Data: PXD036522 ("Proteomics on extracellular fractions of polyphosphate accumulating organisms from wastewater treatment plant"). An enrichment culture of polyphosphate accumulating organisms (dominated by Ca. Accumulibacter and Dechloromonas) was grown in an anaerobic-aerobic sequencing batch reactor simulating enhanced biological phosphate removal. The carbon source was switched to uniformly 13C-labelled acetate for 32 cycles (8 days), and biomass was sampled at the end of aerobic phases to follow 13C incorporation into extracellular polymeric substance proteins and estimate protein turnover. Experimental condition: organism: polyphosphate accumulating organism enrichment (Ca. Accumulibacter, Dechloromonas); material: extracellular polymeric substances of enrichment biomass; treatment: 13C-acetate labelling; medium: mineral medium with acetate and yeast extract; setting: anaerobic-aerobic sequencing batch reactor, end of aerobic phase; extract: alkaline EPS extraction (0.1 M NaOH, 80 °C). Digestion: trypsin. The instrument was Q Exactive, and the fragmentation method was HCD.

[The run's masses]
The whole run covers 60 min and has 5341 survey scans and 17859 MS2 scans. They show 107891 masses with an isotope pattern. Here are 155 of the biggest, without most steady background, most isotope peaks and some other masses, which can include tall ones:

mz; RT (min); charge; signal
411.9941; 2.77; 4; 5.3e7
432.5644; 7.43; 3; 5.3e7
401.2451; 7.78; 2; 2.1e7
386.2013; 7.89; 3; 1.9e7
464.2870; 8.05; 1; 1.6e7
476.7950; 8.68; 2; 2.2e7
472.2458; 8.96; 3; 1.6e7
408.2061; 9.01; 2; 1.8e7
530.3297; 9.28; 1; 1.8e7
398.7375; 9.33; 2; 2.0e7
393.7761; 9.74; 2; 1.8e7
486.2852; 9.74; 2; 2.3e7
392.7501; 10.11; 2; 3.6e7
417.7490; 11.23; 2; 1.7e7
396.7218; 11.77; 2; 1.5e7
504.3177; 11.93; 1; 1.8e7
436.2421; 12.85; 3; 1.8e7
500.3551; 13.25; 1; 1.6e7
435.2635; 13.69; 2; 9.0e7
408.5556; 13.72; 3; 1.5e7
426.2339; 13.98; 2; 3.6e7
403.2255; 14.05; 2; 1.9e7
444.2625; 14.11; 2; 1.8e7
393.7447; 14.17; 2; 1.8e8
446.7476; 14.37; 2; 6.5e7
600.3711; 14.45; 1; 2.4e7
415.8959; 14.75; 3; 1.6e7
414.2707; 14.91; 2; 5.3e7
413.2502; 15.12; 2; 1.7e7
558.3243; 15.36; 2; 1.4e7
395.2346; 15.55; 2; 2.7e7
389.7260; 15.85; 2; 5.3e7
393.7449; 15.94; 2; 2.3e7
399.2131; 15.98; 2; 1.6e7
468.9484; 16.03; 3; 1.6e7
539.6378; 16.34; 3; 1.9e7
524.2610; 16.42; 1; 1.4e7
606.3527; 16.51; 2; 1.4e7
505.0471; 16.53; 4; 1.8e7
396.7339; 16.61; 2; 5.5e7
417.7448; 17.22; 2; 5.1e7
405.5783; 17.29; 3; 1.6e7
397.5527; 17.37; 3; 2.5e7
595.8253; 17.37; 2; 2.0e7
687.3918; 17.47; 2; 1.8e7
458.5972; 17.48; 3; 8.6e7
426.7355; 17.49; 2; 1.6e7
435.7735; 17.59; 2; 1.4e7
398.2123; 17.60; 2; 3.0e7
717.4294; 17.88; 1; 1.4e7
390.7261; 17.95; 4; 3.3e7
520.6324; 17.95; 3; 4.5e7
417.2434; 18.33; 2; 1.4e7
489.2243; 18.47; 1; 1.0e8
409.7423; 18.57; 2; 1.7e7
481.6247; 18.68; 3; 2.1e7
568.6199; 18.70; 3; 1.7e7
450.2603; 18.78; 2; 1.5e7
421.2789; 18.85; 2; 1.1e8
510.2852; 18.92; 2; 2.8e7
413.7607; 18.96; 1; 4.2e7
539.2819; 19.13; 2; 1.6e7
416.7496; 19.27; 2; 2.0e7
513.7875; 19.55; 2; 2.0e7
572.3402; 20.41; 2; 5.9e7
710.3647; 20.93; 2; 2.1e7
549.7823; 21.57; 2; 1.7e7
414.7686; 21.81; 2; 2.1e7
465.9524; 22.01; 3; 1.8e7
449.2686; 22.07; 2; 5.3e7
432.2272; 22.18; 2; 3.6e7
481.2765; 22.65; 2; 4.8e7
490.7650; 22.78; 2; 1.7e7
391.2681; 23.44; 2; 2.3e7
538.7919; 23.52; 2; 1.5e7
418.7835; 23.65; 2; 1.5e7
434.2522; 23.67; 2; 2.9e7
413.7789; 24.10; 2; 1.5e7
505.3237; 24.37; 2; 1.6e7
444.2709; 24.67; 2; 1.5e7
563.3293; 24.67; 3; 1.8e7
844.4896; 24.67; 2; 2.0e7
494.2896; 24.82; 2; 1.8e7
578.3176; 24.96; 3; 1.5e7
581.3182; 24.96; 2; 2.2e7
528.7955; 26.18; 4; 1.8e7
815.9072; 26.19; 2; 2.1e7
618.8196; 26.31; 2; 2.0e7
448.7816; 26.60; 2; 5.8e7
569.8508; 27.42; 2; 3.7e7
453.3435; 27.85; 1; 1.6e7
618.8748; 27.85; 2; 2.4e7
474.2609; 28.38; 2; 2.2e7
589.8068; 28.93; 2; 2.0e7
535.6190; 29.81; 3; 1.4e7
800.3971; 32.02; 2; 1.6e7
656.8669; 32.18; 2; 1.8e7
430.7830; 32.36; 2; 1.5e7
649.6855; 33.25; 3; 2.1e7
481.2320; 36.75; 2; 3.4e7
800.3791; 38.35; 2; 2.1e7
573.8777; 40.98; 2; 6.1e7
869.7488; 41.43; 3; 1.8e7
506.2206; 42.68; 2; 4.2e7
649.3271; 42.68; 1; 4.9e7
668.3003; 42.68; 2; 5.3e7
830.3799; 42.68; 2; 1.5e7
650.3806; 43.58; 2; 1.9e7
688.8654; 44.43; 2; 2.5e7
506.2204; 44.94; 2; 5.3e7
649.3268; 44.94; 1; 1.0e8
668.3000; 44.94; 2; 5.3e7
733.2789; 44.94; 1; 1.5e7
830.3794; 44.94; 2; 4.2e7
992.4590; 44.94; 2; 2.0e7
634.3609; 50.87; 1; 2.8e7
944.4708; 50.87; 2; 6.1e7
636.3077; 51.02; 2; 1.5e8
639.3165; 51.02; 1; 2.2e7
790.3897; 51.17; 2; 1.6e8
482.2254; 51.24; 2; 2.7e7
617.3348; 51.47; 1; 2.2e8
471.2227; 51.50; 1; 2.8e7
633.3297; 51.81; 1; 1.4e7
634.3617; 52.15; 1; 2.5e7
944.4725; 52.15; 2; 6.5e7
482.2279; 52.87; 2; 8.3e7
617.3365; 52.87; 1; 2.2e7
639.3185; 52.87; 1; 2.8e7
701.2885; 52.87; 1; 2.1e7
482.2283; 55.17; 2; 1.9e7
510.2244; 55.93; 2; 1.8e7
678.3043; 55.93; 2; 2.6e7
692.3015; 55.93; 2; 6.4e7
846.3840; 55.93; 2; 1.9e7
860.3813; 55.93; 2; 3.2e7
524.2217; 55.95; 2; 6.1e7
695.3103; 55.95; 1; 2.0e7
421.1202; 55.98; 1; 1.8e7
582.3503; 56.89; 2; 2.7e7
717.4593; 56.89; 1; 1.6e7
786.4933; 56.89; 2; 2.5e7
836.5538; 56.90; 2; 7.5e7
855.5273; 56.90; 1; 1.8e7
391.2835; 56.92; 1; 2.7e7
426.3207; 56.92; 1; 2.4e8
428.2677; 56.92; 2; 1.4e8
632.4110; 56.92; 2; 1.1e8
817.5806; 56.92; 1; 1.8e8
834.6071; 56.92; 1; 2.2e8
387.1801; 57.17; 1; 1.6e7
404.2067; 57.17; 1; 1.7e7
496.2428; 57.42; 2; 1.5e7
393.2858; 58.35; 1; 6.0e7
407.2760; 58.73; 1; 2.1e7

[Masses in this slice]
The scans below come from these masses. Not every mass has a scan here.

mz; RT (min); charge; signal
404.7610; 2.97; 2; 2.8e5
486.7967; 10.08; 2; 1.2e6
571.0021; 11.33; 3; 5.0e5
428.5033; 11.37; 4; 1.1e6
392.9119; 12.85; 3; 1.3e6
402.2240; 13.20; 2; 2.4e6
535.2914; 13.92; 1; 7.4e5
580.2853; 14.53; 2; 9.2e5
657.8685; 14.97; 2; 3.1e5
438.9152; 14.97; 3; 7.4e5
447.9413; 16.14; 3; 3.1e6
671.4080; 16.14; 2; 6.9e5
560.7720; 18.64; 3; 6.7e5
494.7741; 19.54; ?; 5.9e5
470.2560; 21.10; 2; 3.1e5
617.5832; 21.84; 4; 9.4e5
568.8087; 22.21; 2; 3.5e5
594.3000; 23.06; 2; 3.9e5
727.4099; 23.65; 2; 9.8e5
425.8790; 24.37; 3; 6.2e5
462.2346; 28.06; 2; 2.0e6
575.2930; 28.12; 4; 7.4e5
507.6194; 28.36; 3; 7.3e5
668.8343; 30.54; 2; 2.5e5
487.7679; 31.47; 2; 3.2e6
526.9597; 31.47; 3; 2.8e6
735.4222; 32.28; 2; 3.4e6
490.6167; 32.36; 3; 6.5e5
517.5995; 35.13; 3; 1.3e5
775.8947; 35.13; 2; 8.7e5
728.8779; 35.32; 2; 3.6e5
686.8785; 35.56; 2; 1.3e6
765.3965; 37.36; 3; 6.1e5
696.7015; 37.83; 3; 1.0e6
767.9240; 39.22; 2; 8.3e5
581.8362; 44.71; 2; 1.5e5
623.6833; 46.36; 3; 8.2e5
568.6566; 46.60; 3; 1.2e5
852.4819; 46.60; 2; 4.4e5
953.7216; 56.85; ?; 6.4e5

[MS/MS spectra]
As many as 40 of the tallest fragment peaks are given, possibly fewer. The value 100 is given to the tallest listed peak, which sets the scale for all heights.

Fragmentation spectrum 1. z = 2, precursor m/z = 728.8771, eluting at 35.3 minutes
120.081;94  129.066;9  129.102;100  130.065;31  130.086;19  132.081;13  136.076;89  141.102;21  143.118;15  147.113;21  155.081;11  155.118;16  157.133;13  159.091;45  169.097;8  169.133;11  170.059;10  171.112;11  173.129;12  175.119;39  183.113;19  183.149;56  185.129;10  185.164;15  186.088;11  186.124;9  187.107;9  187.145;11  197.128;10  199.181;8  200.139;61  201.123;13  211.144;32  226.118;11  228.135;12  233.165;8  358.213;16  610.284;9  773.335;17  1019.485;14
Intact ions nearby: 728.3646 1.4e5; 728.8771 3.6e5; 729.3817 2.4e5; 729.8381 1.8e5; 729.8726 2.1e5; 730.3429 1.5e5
Matched peaks: 147.11: y1; 610.28: y5; 1019.49: y8; 228.14: b2; 129.10: y1-H2O; 130.09: y1-NH3; 200.14: a2; 358.21: PLF internal; 120.08: F immonium; 136.08: Y immonium
Sequence: NIPLFVYGYQDK
Assignment confidence: 90%

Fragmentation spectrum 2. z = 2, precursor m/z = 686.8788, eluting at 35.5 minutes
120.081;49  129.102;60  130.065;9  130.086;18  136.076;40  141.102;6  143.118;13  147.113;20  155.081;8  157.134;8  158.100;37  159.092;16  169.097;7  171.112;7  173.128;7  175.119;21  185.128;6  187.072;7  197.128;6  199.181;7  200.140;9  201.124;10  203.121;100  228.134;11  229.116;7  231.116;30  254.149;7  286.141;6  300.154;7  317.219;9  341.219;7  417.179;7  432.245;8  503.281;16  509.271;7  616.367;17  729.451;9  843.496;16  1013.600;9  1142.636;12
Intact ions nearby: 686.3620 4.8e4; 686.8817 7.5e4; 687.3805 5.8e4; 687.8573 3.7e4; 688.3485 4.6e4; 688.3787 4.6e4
Matched peaks: 147.11: y1; 317.22: y3; 432.25: y4; 503.28: y5; 616.37: y6; 729.45: y7; 843.50: y8; 1013.60: y10; 1142.64: y11; 231.12: b2; 417.18: b4; 129.10: y1-H2O; 130.09: y1-NH3; 203.12: a2; 143.12: GI-CO internal; 157.13: LA-CO internal; 171.11: GI internal; 185.13: LA internal; 187.07: EG internal; 200.14: IN-CO internal; 201.12: VE-CO internal; 228.13: IN internal; 229.12: VE internal; 286.14: VEG internal; 300.15: EGI internal; 341.22: INI internal
Sequence: MVEGINILADAVK
Assignment confidence: 99%

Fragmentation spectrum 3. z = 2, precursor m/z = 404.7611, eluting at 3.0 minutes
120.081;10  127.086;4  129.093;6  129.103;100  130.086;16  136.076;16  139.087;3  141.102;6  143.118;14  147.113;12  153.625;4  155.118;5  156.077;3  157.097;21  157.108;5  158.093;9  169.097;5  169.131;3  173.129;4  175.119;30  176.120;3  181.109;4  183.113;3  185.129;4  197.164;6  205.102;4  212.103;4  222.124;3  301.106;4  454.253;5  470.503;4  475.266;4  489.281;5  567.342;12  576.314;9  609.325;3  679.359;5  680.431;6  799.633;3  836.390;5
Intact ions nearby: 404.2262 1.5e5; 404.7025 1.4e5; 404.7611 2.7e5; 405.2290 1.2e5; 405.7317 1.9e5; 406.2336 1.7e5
Matched peaks: 175.12: y1; 454.25: y4; 567.34: y5; 680.43: y6; 157.11: y1-H2O; 158.09: y1-NH3
Sequence: KLLAAHR
Assignment confidence: 95%

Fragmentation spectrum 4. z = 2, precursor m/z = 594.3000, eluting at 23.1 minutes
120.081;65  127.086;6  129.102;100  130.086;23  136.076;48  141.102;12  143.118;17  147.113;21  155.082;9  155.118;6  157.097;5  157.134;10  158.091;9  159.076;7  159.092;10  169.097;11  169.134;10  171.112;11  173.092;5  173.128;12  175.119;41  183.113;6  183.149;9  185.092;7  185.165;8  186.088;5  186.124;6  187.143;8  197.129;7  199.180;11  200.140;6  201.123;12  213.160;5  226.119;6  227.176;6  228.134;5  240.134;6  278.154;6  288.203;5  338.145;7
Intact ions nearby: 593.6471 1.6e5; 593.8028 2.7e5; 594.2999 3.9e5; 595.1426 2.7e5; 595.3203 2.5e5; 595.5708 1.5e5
Matched peaks: 147.11: y1; 278.15: y2; 338.15: b3; 129.10: y1-H2O; 130.09: y1-NH3; 173.09: a2
Sequence: EAHVIMDIMK at M+1
Assignment confidence: 30%

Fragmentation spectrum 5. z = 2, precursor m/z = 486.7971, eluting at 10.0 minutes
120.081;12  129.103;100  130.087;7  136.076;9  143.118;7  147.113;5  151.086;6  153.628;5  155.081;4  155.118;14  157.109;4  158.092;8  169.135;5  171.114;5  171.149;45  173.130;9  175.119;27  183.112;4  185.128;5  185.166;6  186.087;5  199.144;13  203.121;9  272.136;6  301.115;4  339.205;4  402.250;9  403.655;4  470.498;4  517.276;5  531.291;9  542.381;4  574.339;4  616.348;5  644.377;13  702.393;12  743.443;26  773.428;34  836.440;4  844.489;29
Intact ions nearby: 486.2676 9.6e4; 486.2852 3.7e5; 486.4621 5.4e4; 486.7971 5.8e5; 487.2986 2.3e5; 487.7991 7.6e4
Matched peaks: 175.12: y1; 402.25: y3; 531.29: y4; 644.38: y5; 743.44: y6; 844.49: y7; 157.11: y1-H2O; 158.09: y1-NH3; 272.14: y2-NH3
Sequence: KTVLELNR
Assignment confidence: 99%

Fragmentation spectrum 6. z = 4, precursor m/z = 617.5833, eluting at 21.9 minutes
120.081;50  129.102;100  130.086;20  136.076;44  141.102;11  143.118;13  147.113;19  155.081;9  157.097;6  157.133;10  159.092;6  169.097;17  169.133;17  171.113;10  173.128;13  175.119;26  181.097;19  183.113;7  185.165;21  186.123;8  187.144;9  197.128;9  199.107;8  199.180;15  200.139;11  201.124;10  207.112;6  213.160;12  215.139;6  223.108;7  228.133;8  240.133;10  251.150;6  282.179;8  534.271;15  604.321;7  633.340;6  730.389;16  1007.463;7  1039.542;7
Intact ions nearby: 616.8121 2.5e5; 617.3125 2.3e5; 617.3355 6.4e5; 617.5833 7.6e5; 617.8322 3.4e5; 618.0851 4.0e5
Matched peaks: 147.11: y1; 534.27: y5; 633.34: y6; 730.39: y7; 213.16: b2; 1039.54: b10; 604.32: b12++; 129.10: y1-H2O; 130.09: y1-NH3; 185.17: a2; 228.13: VGA internal; 240.13: APA internal; 282.18: PAL internal; 120.08: F immonium
Sequence: IVAHTTHAHAPALFPTAPVGAMQK at M+1
Assignment confidence: 90%

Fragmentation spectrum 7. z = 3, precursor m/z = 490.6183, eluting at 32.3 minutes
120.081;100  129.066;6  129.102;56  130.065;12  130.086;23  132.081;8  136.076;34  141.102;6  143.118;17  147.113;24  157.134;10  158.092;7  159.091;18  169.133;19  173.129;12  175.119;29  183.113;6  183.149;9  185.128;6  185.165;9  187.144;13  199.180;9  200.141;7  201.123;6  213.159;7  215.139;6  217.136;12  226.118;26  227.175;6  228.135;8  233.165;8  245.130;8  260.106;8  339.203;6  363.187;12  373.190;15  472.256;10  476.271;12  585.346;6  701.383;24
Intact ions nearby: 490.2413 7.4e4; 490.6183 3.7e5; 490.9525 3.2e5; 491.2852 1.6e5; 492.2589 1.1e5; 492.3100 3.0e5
Matched peaks: 147.11: y1; 363.19: y3; 476.27: y4; 701.38: y6; 245.13: b2; 373.19: b3; 472.26: b4; 585.35: b5; 129.10: y1-H2O; 130.09: y1-NH3; 217.14: a2; 339.20: PQI internal
Sequence: LMQVLLAPQISEK
Assignment confidence: 99%

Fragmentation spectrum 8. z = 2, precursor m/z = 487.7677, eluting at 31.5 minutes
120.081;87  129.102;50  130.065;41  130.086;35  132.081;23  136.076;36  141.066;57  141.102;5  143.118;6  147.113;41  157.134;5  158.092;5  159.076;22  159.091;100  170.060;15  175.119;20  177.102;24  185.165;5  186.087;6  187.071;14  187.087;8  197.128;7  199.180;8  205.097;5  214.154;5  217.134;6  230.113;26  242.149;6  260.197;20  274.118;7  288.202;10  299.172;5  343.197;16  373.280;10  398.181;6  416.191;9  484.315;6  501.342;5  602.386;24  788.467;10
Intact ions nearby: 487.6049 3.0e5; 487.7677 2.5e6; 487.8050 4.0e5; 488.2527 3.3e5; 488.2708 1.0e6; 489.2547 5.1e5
Matched peaks: 147.11: y1; 260.20: y2; 373.28: y3; 501.34: y4; 602.39: y5; 788.47: y6; 187.07: b2; 129.10: y1-H2O; 130.09: y1-NH3; 484.32: y4-NH3; 159.08: a2; 343.20: TQI internal; 398.18: WTQ-H2O internal; 416.19: WTQ internal; 159.09: W immonium
Sequence: ADWTQILK
Assignment confidence: 99%

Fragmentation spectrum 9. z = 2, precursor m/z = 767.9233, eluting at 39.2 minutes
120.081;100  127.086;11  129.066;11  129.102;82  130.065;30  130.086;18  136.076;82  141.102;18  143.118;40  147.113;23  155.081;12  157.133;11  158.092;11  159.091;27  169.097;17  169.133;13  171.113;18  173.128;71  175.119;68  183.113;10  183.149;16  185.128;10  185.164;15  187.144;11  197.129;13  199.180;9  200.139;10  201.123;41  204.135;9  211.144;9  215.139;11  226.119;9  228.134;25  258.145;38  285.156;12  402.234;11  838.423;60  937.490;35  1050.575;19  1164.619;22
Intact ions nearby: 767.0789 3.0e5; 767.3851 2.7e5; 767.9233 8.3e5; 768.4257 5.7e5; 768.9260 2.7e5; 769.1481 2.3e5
Matched peaks: 175.12: y1; 838.42: y7; 937.49: y8; 1050.58: y9; 1164.62: y10; 201.12: b2; 258.15: b3; 158.09: y1-NH3; 183.11: b2-H2O; 173.13: a2; 143.12: GI-CO internal; 171.11: GI internal; 200.14: IN-CO internal; 228.13: IN internal; 285.16: GIN internal; 120.08: F immonium
Sequence: TVGINLVGTFNMIR
Assignment confidence: 99%

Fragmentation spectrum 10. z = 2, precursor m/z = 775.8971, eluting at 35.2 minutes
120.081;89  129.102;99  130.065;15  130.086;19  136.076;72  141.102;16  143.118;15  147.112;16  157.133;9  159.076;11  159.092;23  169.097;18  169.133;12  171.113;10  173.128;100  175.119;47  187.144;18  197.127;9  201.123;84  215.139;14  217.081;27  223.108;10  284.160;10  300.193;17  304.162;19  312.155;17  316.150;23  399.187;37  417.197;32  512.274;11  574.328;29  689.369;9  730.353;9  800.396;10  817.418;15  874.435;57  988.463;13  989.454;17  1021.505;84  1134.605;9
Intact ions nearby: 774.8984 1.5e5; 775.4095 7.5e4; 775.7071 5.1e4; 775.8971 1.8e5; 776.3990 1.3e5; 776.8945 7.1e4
Matched peaks: 175.12: y1; 574.33: y5; 817.42: y8; 874.44: y9; 1021.51: y10; 201.12: b2; 316.15: b3; 417.20: b4; 800.40: y8-NH3; 399.19: b4-H2O; 512.27: b5-H2O; 173.13: a2; 187.14: TI-CO internal; 197.13: TI-H2O internal; 215.14: TI internal; 217.08: DT internal; 120.08: F immonium
Sequence: SLDTIFGGADTLANR
Assignment confidence: 99%

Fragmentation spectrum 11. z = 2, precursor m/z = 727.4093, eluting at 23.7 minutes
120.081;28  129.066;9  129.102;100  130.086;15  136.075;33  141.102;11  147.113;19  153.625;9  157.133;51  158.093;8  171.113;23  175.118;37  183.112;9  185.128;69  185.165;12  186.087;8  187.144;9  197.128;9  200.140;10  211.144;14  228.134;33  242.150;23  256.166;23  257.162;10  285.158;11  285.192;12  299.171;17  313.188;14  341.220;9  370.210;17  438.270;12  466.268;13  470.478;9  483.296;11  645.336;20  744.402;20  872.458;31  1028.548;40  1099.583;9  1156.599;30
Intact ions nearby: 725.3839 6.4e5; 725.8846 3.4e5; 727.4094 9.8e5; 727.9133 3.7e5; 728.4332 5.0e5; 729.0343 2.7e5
Matched peaks: 175.12: y1; 645.34: y5; 744.40: y6; 872.46: y7; 1028.55: y9; 1099.58: y10; 1156.60: y11; 185.13: b2; 483.30: b6; 158.09: y1-NH3; 157.13: a2; 186.09: GAG internal; 228.13: AGV internal; 242.15: ALG internal; 285.16: GVQ internal; 299.17: LGAG internal; 313.19: ALGA internal
Sequence: IALGAGVQVQEVNR
Assignment confidence: 99%

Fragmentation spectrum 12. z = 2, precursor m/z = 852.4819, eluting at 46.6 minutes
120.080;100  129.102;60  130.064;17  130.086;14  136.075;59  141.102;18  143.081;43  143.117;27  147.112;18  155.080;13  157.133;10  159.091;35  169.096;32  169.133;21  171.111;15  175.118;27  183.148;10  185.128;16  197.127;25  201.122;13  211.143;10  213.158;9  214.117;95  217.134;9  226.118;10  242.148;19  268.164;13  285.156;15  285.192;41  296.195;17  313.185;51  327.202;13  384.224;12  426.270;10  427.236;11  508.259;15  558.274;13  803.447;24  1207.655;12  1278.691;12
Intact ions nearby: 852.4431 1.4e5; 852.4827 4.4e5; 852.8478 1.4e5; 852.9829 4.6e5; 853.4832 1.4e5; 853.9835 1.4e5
Matched peaks: 147.11: y1; 508.26: y4; 803.45: y7; 1207.66: y11; 1278.69: y12; 143.08: b2; 214.12: b3; 313.19: b4; 426.27: b5; 129.10: y1-H2O; 130.09: y1-NH3; 285.19: a4; 143.12: AV-CO internal; 157.13: IA-CO internal; 169.13: PV-CO internal; 171.11: AV internal; 183.15: LP-CO internal; 185.13: IA internal; 197.13: PV internal; 201.12: SL internal; 211.14: LP internal; 213.16: VI internal; 242.15: AAV internal; 296.20: PVV internal; 427.24: PVVM internal; 558.27: PVVMM internal; 120.08: F immonium
Sequence: AAAVIAGFSLPVVMMVK
Assignment confidence: 99%

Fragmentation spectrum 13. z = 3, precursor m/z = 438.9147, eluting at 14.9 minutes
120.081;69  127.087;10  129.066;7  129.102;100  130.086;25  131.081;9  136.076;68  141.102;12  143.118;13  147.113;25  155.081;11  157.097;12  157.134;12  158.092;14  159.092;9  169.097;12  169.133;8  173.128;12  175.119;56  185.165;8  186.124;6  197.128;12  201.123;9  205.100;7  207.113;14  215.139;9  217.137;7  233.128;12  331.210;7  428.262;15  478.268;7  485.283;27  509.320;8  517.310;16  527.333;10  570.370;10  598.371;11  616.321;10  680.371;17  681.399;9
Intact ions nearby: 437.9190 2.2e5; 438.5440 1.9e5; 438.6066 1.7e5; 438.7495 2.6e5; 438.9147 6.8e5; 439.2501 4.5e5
Matched peaks: 175.12: y1; 331.21: y3; 428.26: y4; 485.28: y5; 616.32: y6; 527.33: b5; 598.37: b6; 158.09: y1-NH3; 127.09: b2-NH3++; 509.32: b5-H2O; 681.40: b7-H2O; 570.37: a6
Sequence: RIAVSATMGPGVR
Assignment confidence: 99%

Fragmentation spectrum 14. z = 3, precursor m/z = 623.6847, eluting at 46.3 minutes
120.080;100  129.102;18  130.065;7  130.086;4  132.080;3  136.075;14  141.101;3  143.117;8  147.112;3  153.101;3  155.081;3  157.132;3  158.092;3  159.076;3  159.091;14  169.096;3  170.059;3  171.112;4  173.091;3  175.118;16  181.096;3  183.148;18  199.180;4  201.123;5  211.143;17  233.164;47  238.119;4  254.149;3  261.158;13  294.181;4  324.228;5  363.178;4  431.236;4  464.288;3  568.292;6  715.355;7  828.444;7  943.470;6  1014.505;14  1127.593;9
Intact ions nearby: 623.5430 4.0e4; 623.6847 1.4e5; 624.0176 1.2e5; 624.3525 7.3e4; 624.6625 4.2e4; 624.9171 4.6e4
Matched peaks: 175.12: y1; 431.24: y3; 568.29: y4; 715.36: y5; 828.44: y6; 943.47: y7; 1014.51: y8; 1127.59: y9; 261.16: b2; 158.09: y1-NH3; 233.16: a2; 143.12: LG-CO internal; 159.08: GT internal; 171.11: LG internal; 183.15: PL-CO internal; 211.14: PL internal; 324.23: PLL internal; 120.08: F immonium
Sequence: FILGTPLLADIFHQQR
Assignment confidence: 99%

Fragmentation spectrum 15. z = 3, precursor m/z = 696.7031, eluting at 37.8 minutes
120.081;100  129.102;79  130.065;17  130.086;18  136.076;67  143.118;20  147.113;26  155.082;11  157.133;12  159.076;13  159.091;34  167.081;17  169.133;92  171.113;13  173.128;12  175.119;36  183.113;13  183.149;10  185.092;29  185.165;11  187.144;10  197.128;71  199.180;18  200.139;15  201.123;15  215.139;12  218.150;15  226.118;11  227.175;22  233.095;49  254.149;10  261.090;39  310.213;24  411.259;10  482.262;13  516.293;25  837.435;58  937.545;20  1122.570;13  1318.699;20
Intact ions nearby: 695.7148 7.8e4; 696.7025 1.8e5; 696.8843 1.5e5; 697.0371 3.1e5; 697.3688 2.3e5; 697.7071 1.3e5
Matched peaks: 175.12: y1; 516.29: y4; 837.44: y7; 1122.57: y10; 1318.70: y12; 261.09: b2; 233.10: a2; 254.15: PVG internal; 310.21: PVL internal; 411.26: PVLT internal; 482.26: PVGLD internal; 120.08: F immonium
Sequence: EMVPVLTPVGLDPSHPFPR
Assignment confidence: 90%

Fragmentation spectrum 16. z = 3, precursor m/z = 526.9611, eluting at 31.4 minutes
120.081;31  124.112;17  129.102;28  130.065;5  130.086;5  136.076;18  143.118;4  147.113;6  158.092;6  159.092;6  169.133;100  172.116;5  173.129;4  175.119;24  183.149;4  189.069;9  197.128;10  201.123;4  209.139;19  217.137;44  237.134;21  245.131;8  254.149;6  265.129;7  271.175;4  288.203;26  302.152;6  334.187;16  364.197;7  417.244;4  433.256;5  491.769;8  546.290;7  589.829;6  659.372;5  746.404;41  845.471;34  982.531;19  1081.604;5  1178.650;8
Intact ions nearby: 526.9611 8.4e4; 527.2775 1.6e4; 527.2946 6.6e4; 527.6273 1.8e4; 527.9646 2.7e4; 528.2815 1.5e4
Matched peaks: 175.12: y1; 288.20: y2; 417.24: y3; 546.29: y4; 659.37: y5; 746.40: y6; 845.47: y7; 982.53: y8; 491.77: y8++; 1081.60: y9; 1178.65: y10; 589.83: y10++; 245.13: b2; 302.15: b3; 158.09: y1-NH3; 271.18: y2-NH3; 217.14: a2; 169.13: VP-CO internal; 173.13: SI-CO internal; 189.07: MG internal; 197.13: VP internal; 201.12: SI internal; 209.14: VH-CO internal; 237.13: VH internal; 254.15: GVP internal; 334.19: PVH internal; 433.26: VPVH internal
Sequence: IMGVPVHVSIEEIR
Assignment confidence: 99%

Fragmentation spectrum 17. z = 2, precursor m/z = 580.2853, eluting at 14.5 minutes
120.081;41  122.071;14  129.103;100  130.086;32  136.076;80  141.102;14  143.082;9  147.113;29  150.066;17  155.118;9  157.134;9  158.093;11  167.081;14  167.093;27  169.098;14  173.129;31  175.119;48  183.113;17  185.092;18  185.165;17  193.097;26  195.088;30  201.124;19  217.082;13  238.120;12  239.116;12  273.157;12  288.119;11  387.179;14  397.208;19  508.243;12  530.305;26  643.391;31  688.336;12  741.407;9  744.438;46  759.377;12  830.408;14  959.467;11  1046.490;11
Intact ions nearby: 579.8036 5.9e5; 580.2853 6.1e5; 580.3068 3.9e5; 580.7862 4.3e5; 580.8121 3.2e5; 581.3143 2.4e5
Matched peaks: 147.11: y1; 397.21: y3; 688.34: y5; 759.38: y6; 830.41: y7; 1046.49: y9; 201.12: b2; 129.10: y1-H2O; 130.09: y1-NH3; 508.24: y4-NH3; 183.11: b2-H2O; 173.13: a2; 288.12: SEA internal; 136.08: Y immonium
Sequence: LSEAAYQSYK
Assignment confidence: 99%

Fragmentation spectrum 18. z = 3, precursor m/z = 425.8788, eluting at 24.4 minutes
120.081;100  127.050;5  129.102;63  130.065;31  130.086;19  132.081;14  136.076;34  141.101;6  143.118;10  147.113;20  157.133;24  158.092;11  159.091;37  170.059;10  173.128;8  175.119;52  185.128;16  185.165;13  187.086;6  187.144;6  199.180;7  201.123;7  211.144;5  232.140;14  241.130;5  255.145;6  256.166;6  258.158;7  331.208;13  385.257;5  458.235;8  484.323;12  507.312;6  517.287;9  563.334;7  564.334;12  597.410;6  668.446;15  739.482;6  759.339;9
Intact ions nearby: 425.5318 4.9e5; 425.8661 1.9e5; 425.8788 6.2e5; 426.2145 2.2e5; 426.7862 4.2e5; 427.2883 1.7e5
Matched peaks: 175.12: y1; 232.14: y2; 331.21: y3; 517.29: y4; 258.16: b2; 458.24: b4; 759.34: b6; 158.09: y1-NH3; 241.13: b2-NH3; 159.09: W immonium
Sequence: TRAEWDWVGR
Assignment confidence: 99%

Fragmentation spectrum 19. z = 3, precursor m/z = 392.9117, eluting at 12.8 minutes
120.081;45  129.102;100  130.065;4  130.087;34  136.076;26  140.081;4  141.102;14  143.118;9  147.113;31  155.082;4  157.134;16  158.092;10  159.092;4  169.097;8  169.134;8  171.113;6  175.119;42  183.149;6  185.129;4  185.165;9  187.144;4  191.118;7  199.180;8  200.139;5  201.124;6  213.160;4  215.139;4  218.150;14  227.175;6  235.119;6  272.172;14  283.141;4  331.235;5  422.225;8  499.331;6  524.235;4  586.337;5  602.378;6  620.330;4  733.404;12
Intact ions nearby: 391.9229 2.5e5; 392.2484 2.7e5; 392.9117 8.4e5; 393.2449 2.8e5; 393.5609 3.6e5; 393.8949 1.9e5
Matched peaks: 147.11: y1; 218.15: y2; 331.24: y3; 422.23: b4; 620.33: b6; 733.40: b7; 129.10: y1-H2O; 130.09: y1-NH3; 200.14: y2-H2O; 201.12: y2-NH3
Sequence: HRGAPTLILAK
Assignment confidence: 98%

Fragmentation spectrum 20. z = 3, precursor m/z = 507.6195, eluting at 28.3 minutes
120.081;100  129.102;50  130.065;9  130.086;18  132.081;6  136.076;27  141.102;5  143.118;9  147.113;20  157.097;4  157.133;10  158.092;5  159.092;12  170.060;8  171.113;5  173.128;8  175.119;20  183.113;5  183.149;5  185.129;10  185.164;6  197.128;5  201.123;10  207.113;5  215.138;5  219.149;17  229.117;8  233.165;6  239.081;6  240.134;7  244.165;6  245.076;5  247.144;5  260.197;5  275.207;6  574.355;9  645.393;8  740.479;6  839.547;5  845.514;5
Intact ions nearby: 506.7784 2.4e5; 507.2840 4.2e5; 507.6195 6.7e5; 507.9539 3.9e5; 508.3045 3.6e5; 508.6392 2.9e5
Matched peaks: 147.11: y1; 275.21: y2; 574.36: y5; 645.39: y6; 845.51: y8; 247.14: b2; 129.10: y1-H2O; 130.09: y1-NH3; 219.15: a2; 120.08: F immonium
Sequence: VFLDEATVAGLEKK at M+1
Assignment confidence: 90%

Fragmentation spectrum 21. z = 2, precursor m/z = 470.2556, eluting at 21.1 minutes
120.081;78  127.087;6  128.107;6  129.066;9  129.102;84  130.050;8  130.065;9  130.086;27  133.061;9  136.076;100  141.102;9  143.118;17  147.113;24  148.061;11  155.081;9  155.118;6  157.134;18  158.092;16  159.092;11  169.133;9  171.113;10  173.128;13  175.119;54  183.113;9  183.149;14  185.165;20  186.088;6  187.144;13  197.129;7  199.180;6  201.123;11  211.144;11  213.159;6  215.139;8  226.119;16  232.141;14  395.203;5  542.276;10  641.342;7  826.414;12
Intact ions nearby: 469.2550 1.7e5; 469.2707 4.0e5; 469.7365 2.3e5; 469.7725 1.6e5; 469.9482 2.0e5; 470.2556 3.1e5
Matched peaks: 175.12: y1; 395.20: y3; 542.28: y4; 641.34: y5; 826.41: y7; 171.11: b2; 158.09: y1-NH3; 143.12: a2; 186.09: GQ internal; 120.08: F immonium; 136.08: Y immonium
Sequence: IGQVFGYR
Assignment confidence: 99%

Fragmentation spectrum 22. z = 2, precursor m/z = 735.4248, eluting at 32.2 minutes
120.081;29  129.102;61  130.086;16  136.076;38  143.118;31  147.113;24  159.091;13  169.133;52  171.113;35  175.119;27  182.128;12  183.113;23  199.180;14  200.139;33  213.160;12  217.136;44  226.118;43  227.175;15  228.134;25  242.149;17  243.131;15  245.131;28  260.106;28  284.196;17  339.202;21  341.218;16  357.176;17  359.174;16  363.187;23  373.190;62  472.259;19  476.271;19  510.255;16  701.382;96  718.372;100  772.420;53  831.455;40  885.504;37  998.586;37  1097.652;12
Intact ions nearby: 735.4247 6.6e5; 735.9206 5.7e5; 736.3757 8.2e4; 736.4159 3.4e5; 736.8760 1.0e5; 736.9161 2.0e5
Same neutral mass as scan 7, in a different charge state and at about the same time. Shared peaks include that scan's b2, b3, b4, y1, y3, y4 and y6.
Matched peaks: 147.11: y1; 363.19: y3; 476.27: y4; 701.38: y6; 772.42: y7; 885.50: y8; 998.59: y9; 1097.65: y10; 245.13: b2; 373.19: b3; 472.26: b4; 129.10: y1-H2O; 130.09: y1-NH3; 217.14: a2; 339.20: PQI internal; 341.22: QVL internal; 359.17: MQV internal
Sequence: LMQVLLAPQISEK
Assignment confidence: 99%

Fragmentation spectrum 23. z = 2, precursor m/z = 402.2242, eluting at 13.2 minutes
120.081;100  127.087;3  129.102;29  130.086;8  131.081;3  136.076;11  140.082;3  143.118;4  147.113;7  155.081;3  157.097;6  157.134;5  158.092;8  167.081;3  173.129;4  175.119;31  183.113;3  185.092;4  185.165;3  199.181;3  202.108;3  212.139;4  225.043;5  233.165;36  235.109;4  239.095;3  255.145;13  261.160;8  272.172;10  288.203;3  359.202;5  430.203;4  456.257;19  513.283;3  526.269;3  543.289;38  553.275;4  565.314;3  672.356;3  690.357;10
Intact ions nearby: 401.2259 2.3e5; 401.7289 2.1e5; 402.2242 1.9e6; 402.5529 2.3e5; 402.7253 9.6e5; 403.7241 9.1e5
Matched peaks: 175.12: y1; 272.17: y2; 359.20: y3; 456.26: y4; 543.29: y5; 690.36: y6; 261.16: b2; 158.09: y1-NH3; 255.15: y2-NH3; 233.17: a2; 157.10: SP-CO internal; 167.08: SP-H2O internal; 185.09: SP internal; 235.11: FS internal; 120.08: F immonium
Sequence: LFSPSPR
Assignment confidence: 99%

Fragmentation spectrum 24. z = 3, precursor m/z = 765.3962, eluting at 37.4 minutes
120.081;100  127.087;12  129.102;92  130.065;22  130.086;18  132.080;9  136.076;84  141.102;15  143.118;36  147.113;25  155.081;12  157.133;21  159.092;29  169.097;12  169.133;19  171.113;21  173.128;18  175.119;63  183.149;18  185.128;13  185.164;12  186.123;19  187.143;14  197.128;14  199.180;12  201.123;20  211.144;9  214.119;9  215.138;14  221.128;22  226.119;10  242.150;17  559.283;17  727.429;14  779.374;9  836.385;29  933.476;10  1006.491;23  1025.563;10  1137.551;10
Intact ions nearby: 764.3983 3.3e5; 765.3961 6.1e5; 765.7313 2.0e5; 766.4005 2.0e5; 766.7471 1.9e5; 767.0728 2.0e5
Matched peaks: 175.12: y1; 559.28: y5; 779.37: y7; 836.39: y8; 1006.49: y10; 1137.55: y11; 727.43: b6; 127.09: b2-NH3++; 1025.56: b9-H2O; 120.08: F immonium; 136.08: Y immonium
Sequence: RLNFPVTNTLMGLGGYPATDR at M+1
Assignment confidence: 90%

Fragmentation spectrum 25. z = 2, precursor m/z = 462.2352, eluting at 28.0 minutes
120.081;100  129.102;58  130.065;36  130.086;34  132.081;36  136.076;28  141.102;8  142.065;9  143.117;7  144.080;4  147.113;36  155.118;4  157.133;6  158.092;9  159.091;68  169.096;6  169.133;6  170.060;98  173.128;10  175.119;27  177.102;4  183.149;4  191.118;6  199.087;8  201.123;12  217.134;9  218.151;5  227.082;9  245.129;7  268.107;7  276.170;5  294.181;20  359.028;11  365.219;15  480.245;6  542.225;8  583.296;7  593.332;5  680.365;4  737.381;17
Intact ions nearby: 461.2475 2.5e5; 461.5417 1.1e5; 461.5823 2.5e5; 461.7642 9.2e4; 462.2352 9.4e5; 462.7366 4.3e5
Matched peaks: 147.11: y1; 294.18: y2; 365.22: y3; 480.25: y4; 593.33: y5; 680.37: y6; 737.38: y7; 129.10: y1-H2O; 130.09: y1-NH3; 276.17: y2-H2O; 173.13: SL-CO internal; 201.12: SL internal; 120.08: F immonium; 159.09: W immonium
Sequence: WGSLDAFK
Assignment confidence: 99%

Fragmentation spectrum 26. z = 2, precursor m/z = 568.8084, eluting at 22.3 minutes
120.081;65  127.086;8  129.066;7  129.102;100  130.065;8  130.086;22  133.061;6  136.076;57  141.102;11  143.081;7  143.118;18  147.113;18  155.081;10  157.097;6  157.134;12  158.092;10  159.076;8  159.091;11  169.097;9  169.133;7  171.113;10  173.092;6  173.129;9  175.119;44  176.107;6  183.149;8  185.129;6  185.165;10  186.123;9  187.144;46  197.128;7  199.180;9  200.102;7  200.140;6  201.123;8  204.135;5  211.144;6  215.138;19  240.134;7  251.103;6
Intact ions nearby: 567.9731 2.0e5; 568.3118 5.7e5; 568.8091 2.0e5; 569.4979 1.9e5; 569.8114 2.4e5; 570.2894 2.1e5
Matched peaks: 147.11: y1; 204.14: y2; 215.14: b2; 129.10: y1-H2O; 130.09: y1-NH3; 186.12: y2-H2O; 197.13: b2-H2O; 187.14: a2; 120.08: F immonium
Sequence: TLAASGIGNFGK at M+1
Assignment confidence: 40%

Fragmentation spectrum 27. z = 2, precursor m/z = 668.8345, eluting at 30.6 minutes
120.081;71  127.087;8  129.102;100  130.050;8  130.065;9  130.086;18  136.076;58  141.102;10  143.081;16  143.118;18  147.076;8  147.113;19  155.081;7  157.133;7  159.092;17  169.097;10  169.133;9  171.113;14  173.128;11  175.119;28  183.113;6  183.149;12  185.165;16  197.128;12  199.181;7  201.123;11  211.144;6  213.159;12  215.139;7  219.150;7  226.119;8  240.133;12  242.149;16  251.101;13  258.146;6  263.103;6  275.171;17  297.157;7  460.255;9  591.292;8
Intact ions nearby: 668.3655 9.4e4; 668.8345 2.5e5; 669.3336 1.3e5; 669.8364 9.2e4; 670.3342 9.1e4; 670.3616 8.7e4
Matched peaks: 147.08: y1; 275.17: y2; 460.26: y4; 591.29: y5; 143.08: b2; 242.15: b3; 130.05: y1-NH3; 258.15: y2-NH3; 120.08: F immonium
Sequence: AAVFDELMGQKQ
Assignment confidence: 99%

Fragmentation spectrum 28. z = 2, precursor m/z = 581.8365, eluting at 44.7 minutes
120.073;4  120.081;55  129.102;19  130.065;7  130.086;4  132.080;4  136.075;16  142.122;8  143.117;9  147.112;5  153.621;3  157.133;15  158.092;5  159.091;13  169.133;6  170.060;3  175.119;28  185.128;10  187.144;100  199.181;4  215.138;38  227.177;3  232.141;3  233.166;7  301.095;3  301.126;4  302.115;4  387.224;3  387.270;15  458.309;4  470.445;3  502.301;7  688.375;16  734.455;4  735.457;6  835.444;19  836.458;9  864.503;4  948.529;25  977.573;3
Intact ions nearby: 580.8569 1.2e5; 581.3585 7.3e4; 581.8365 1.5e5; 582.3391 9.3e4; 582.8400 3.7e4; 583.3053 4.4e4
Matched peaks: 175.12: y1; 387.27: y3; 502.30: y4; 688.38: y5; 835.44: y6; 948.53: y7; 215.14: b2; 158.09: y1-NH3; 187.14: a2; 199.18: IL-CO internal; 227.18: IL internal; 302.12: WD internal; 120.08: F immonium; 159.09: W immonium
Sequence: TILFWDVLR
Assignment confidence: 99%

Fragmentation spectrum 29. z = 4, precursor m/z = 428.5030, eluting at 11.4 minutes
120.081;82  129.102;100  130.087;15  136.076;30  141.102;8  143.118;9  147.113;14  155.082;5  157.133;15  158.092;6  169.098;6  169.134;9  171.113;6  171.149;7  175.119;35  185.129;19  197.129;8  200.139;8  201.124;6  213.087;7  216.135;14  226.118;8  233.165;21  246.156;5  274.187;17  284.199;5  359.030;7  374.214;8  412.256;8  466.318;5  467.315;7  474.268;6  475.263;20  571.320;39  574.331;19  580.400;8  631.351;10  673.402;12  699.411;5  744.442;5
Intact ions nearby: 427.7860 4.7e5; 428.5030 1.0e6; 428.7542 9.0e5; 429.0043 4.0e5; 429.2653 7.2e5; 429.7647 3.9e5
Matched peaks: 175.12: y1; 274.19: y2; 474.27: y4; 571.32: y5; 699.41: y6; 158.09: y1-NH3; 233.17: a2; 412.26: KPVS internal; 120.08: F immonium
Sequence: IFPDKPVSKKPAEVR
Assignment confidence: 90%

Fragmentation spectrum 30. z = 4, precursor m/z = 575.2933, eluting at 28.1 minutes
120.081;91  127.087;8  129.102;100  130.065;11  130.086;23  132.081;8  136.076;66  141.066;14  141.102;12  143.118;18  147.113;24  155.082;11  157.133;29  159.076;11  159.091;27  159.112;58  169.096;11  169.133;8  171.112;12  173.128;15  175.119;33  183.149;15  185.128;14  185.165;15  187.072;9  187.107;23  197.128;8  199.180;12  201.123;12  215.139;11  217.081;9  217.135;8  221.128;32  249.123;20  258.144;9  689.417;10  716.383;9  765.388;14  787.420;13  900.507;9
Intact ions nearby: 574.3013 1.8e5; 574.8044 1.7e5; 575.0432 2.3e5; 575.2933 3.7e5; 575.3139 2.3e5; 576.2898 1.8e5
Matched peaks: 147.11: y1; 765.39: y6; 187.11: b2; 258.14: b3; 129.10: y1-H2O; 130.09: y1-NH3; 217.14: y3-NH3++; 169.10: b2-H2O; 159.11: a2; 120.08: F immonium; 136.08: Y immonium
Sequence: SVAIVDDRSAYGQGLADEFRK at M+1
Assignment confidence: 60%

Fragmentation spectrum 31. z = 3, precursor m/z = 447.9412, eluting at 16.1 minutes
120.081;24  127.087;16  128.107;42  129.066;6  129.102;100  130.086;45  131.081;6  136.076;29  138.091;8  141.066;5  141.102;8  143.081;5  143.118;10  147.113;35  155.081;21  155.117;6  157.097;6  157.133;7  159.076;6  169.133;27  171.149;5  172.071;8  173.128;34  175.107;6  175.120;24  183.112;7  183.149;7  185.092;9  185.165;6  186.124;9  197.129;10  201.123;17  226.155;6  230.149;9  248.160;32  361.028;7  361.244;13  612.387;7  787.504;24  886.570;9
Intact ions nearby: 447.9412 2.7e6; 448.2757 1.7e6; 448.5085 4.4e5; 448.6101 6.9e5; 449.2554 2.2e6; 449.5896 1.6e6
Matched peaks: 147.11: y1; 248.16: y2; 361.24: y3; 787.50: y7; 886.57: y8; 201.12: b2; 129.10: y1-H2O; 130.09: y1-NH3; 230.15: y2-H2O; 183.11: b2-H2O; 173.13: a2
Sequence: VTTGPVGKQLLTK
Assignment confidence: 99%

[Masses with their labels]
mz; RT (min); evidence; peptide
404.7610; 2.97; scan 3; KLLAAHR
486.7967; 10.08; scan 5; KTVLELNR
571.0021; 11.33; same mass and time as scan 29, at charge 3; IFPDKPVSKKPAEVR
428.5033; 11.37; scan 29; IFPDKPVSKKPAEVR
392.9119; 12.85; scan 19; HRGAPTLILAK
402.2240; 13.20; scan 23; LFSPSPR
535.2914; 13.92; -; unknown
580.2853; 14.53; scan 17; LSEAAYQSYK
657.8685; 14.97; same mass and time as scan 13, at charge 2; RIAVSATMGPGVR
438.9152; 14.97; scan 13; RIAVSATMGPGVR
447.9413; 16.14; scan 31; VTTGPVGKQLLTK
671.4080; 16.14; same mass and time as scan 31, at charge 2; VTTGPVGKQLLTK
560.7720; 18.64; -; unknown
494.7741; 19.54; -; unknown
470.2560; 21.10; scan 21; IGQVFGYR
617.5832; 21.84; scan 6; IVAHTTHAHAPALFPTAPVGAMQK at M+1
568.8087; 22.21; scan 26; TLAASGIGNFGK at M+1 (only a guess)
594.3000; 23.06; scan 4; EAHVIMDIMK at M+1 (only a guess)
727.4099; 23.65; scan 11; IALGAGVQVQEVNR
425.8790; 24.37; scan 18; TRAEWDWVGR
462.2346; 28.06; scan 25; WGSLDAFK
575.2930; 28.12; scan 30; SVAIVDDRSAYGQGLADEFRK at M+1 (uncertain)
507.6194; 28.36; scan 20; VFLDEATVAGLEKK at M+1
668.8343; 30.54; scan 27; AAVFDELMGQKQ
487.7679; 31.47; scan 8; ADWTQILK
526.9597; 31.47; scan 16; IMGVPVHVSIEEIR
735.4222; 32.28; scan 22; LMQVLLAPQISEK
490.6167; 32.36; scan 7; LMQVLLAPQISEK
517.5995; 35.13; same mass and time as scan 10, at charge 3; SLDTIFGGADTLANR
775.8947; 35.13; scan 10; SLDTIFGGADTLANR
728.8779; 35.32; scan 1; NIPLFVYGYQDK
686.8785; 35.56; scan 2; MVEGINILADAVK
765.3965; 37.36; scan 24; RLNFPVTNTLMGLGGYPATDR at M+1
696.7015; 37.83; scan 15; EMVPVLTPVGLDPSHPFPR
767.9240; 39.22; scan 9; TVGINLVGTFNMIR
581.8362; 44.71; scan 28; TILFWDVLR
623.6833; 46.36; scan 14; FILGTPLLADIFHQQR
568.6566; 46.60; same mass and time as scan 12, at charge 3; AAAVIAGFSLPVVMMVK
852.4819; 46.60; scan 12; AAAVIAGFSLPVVMMVK
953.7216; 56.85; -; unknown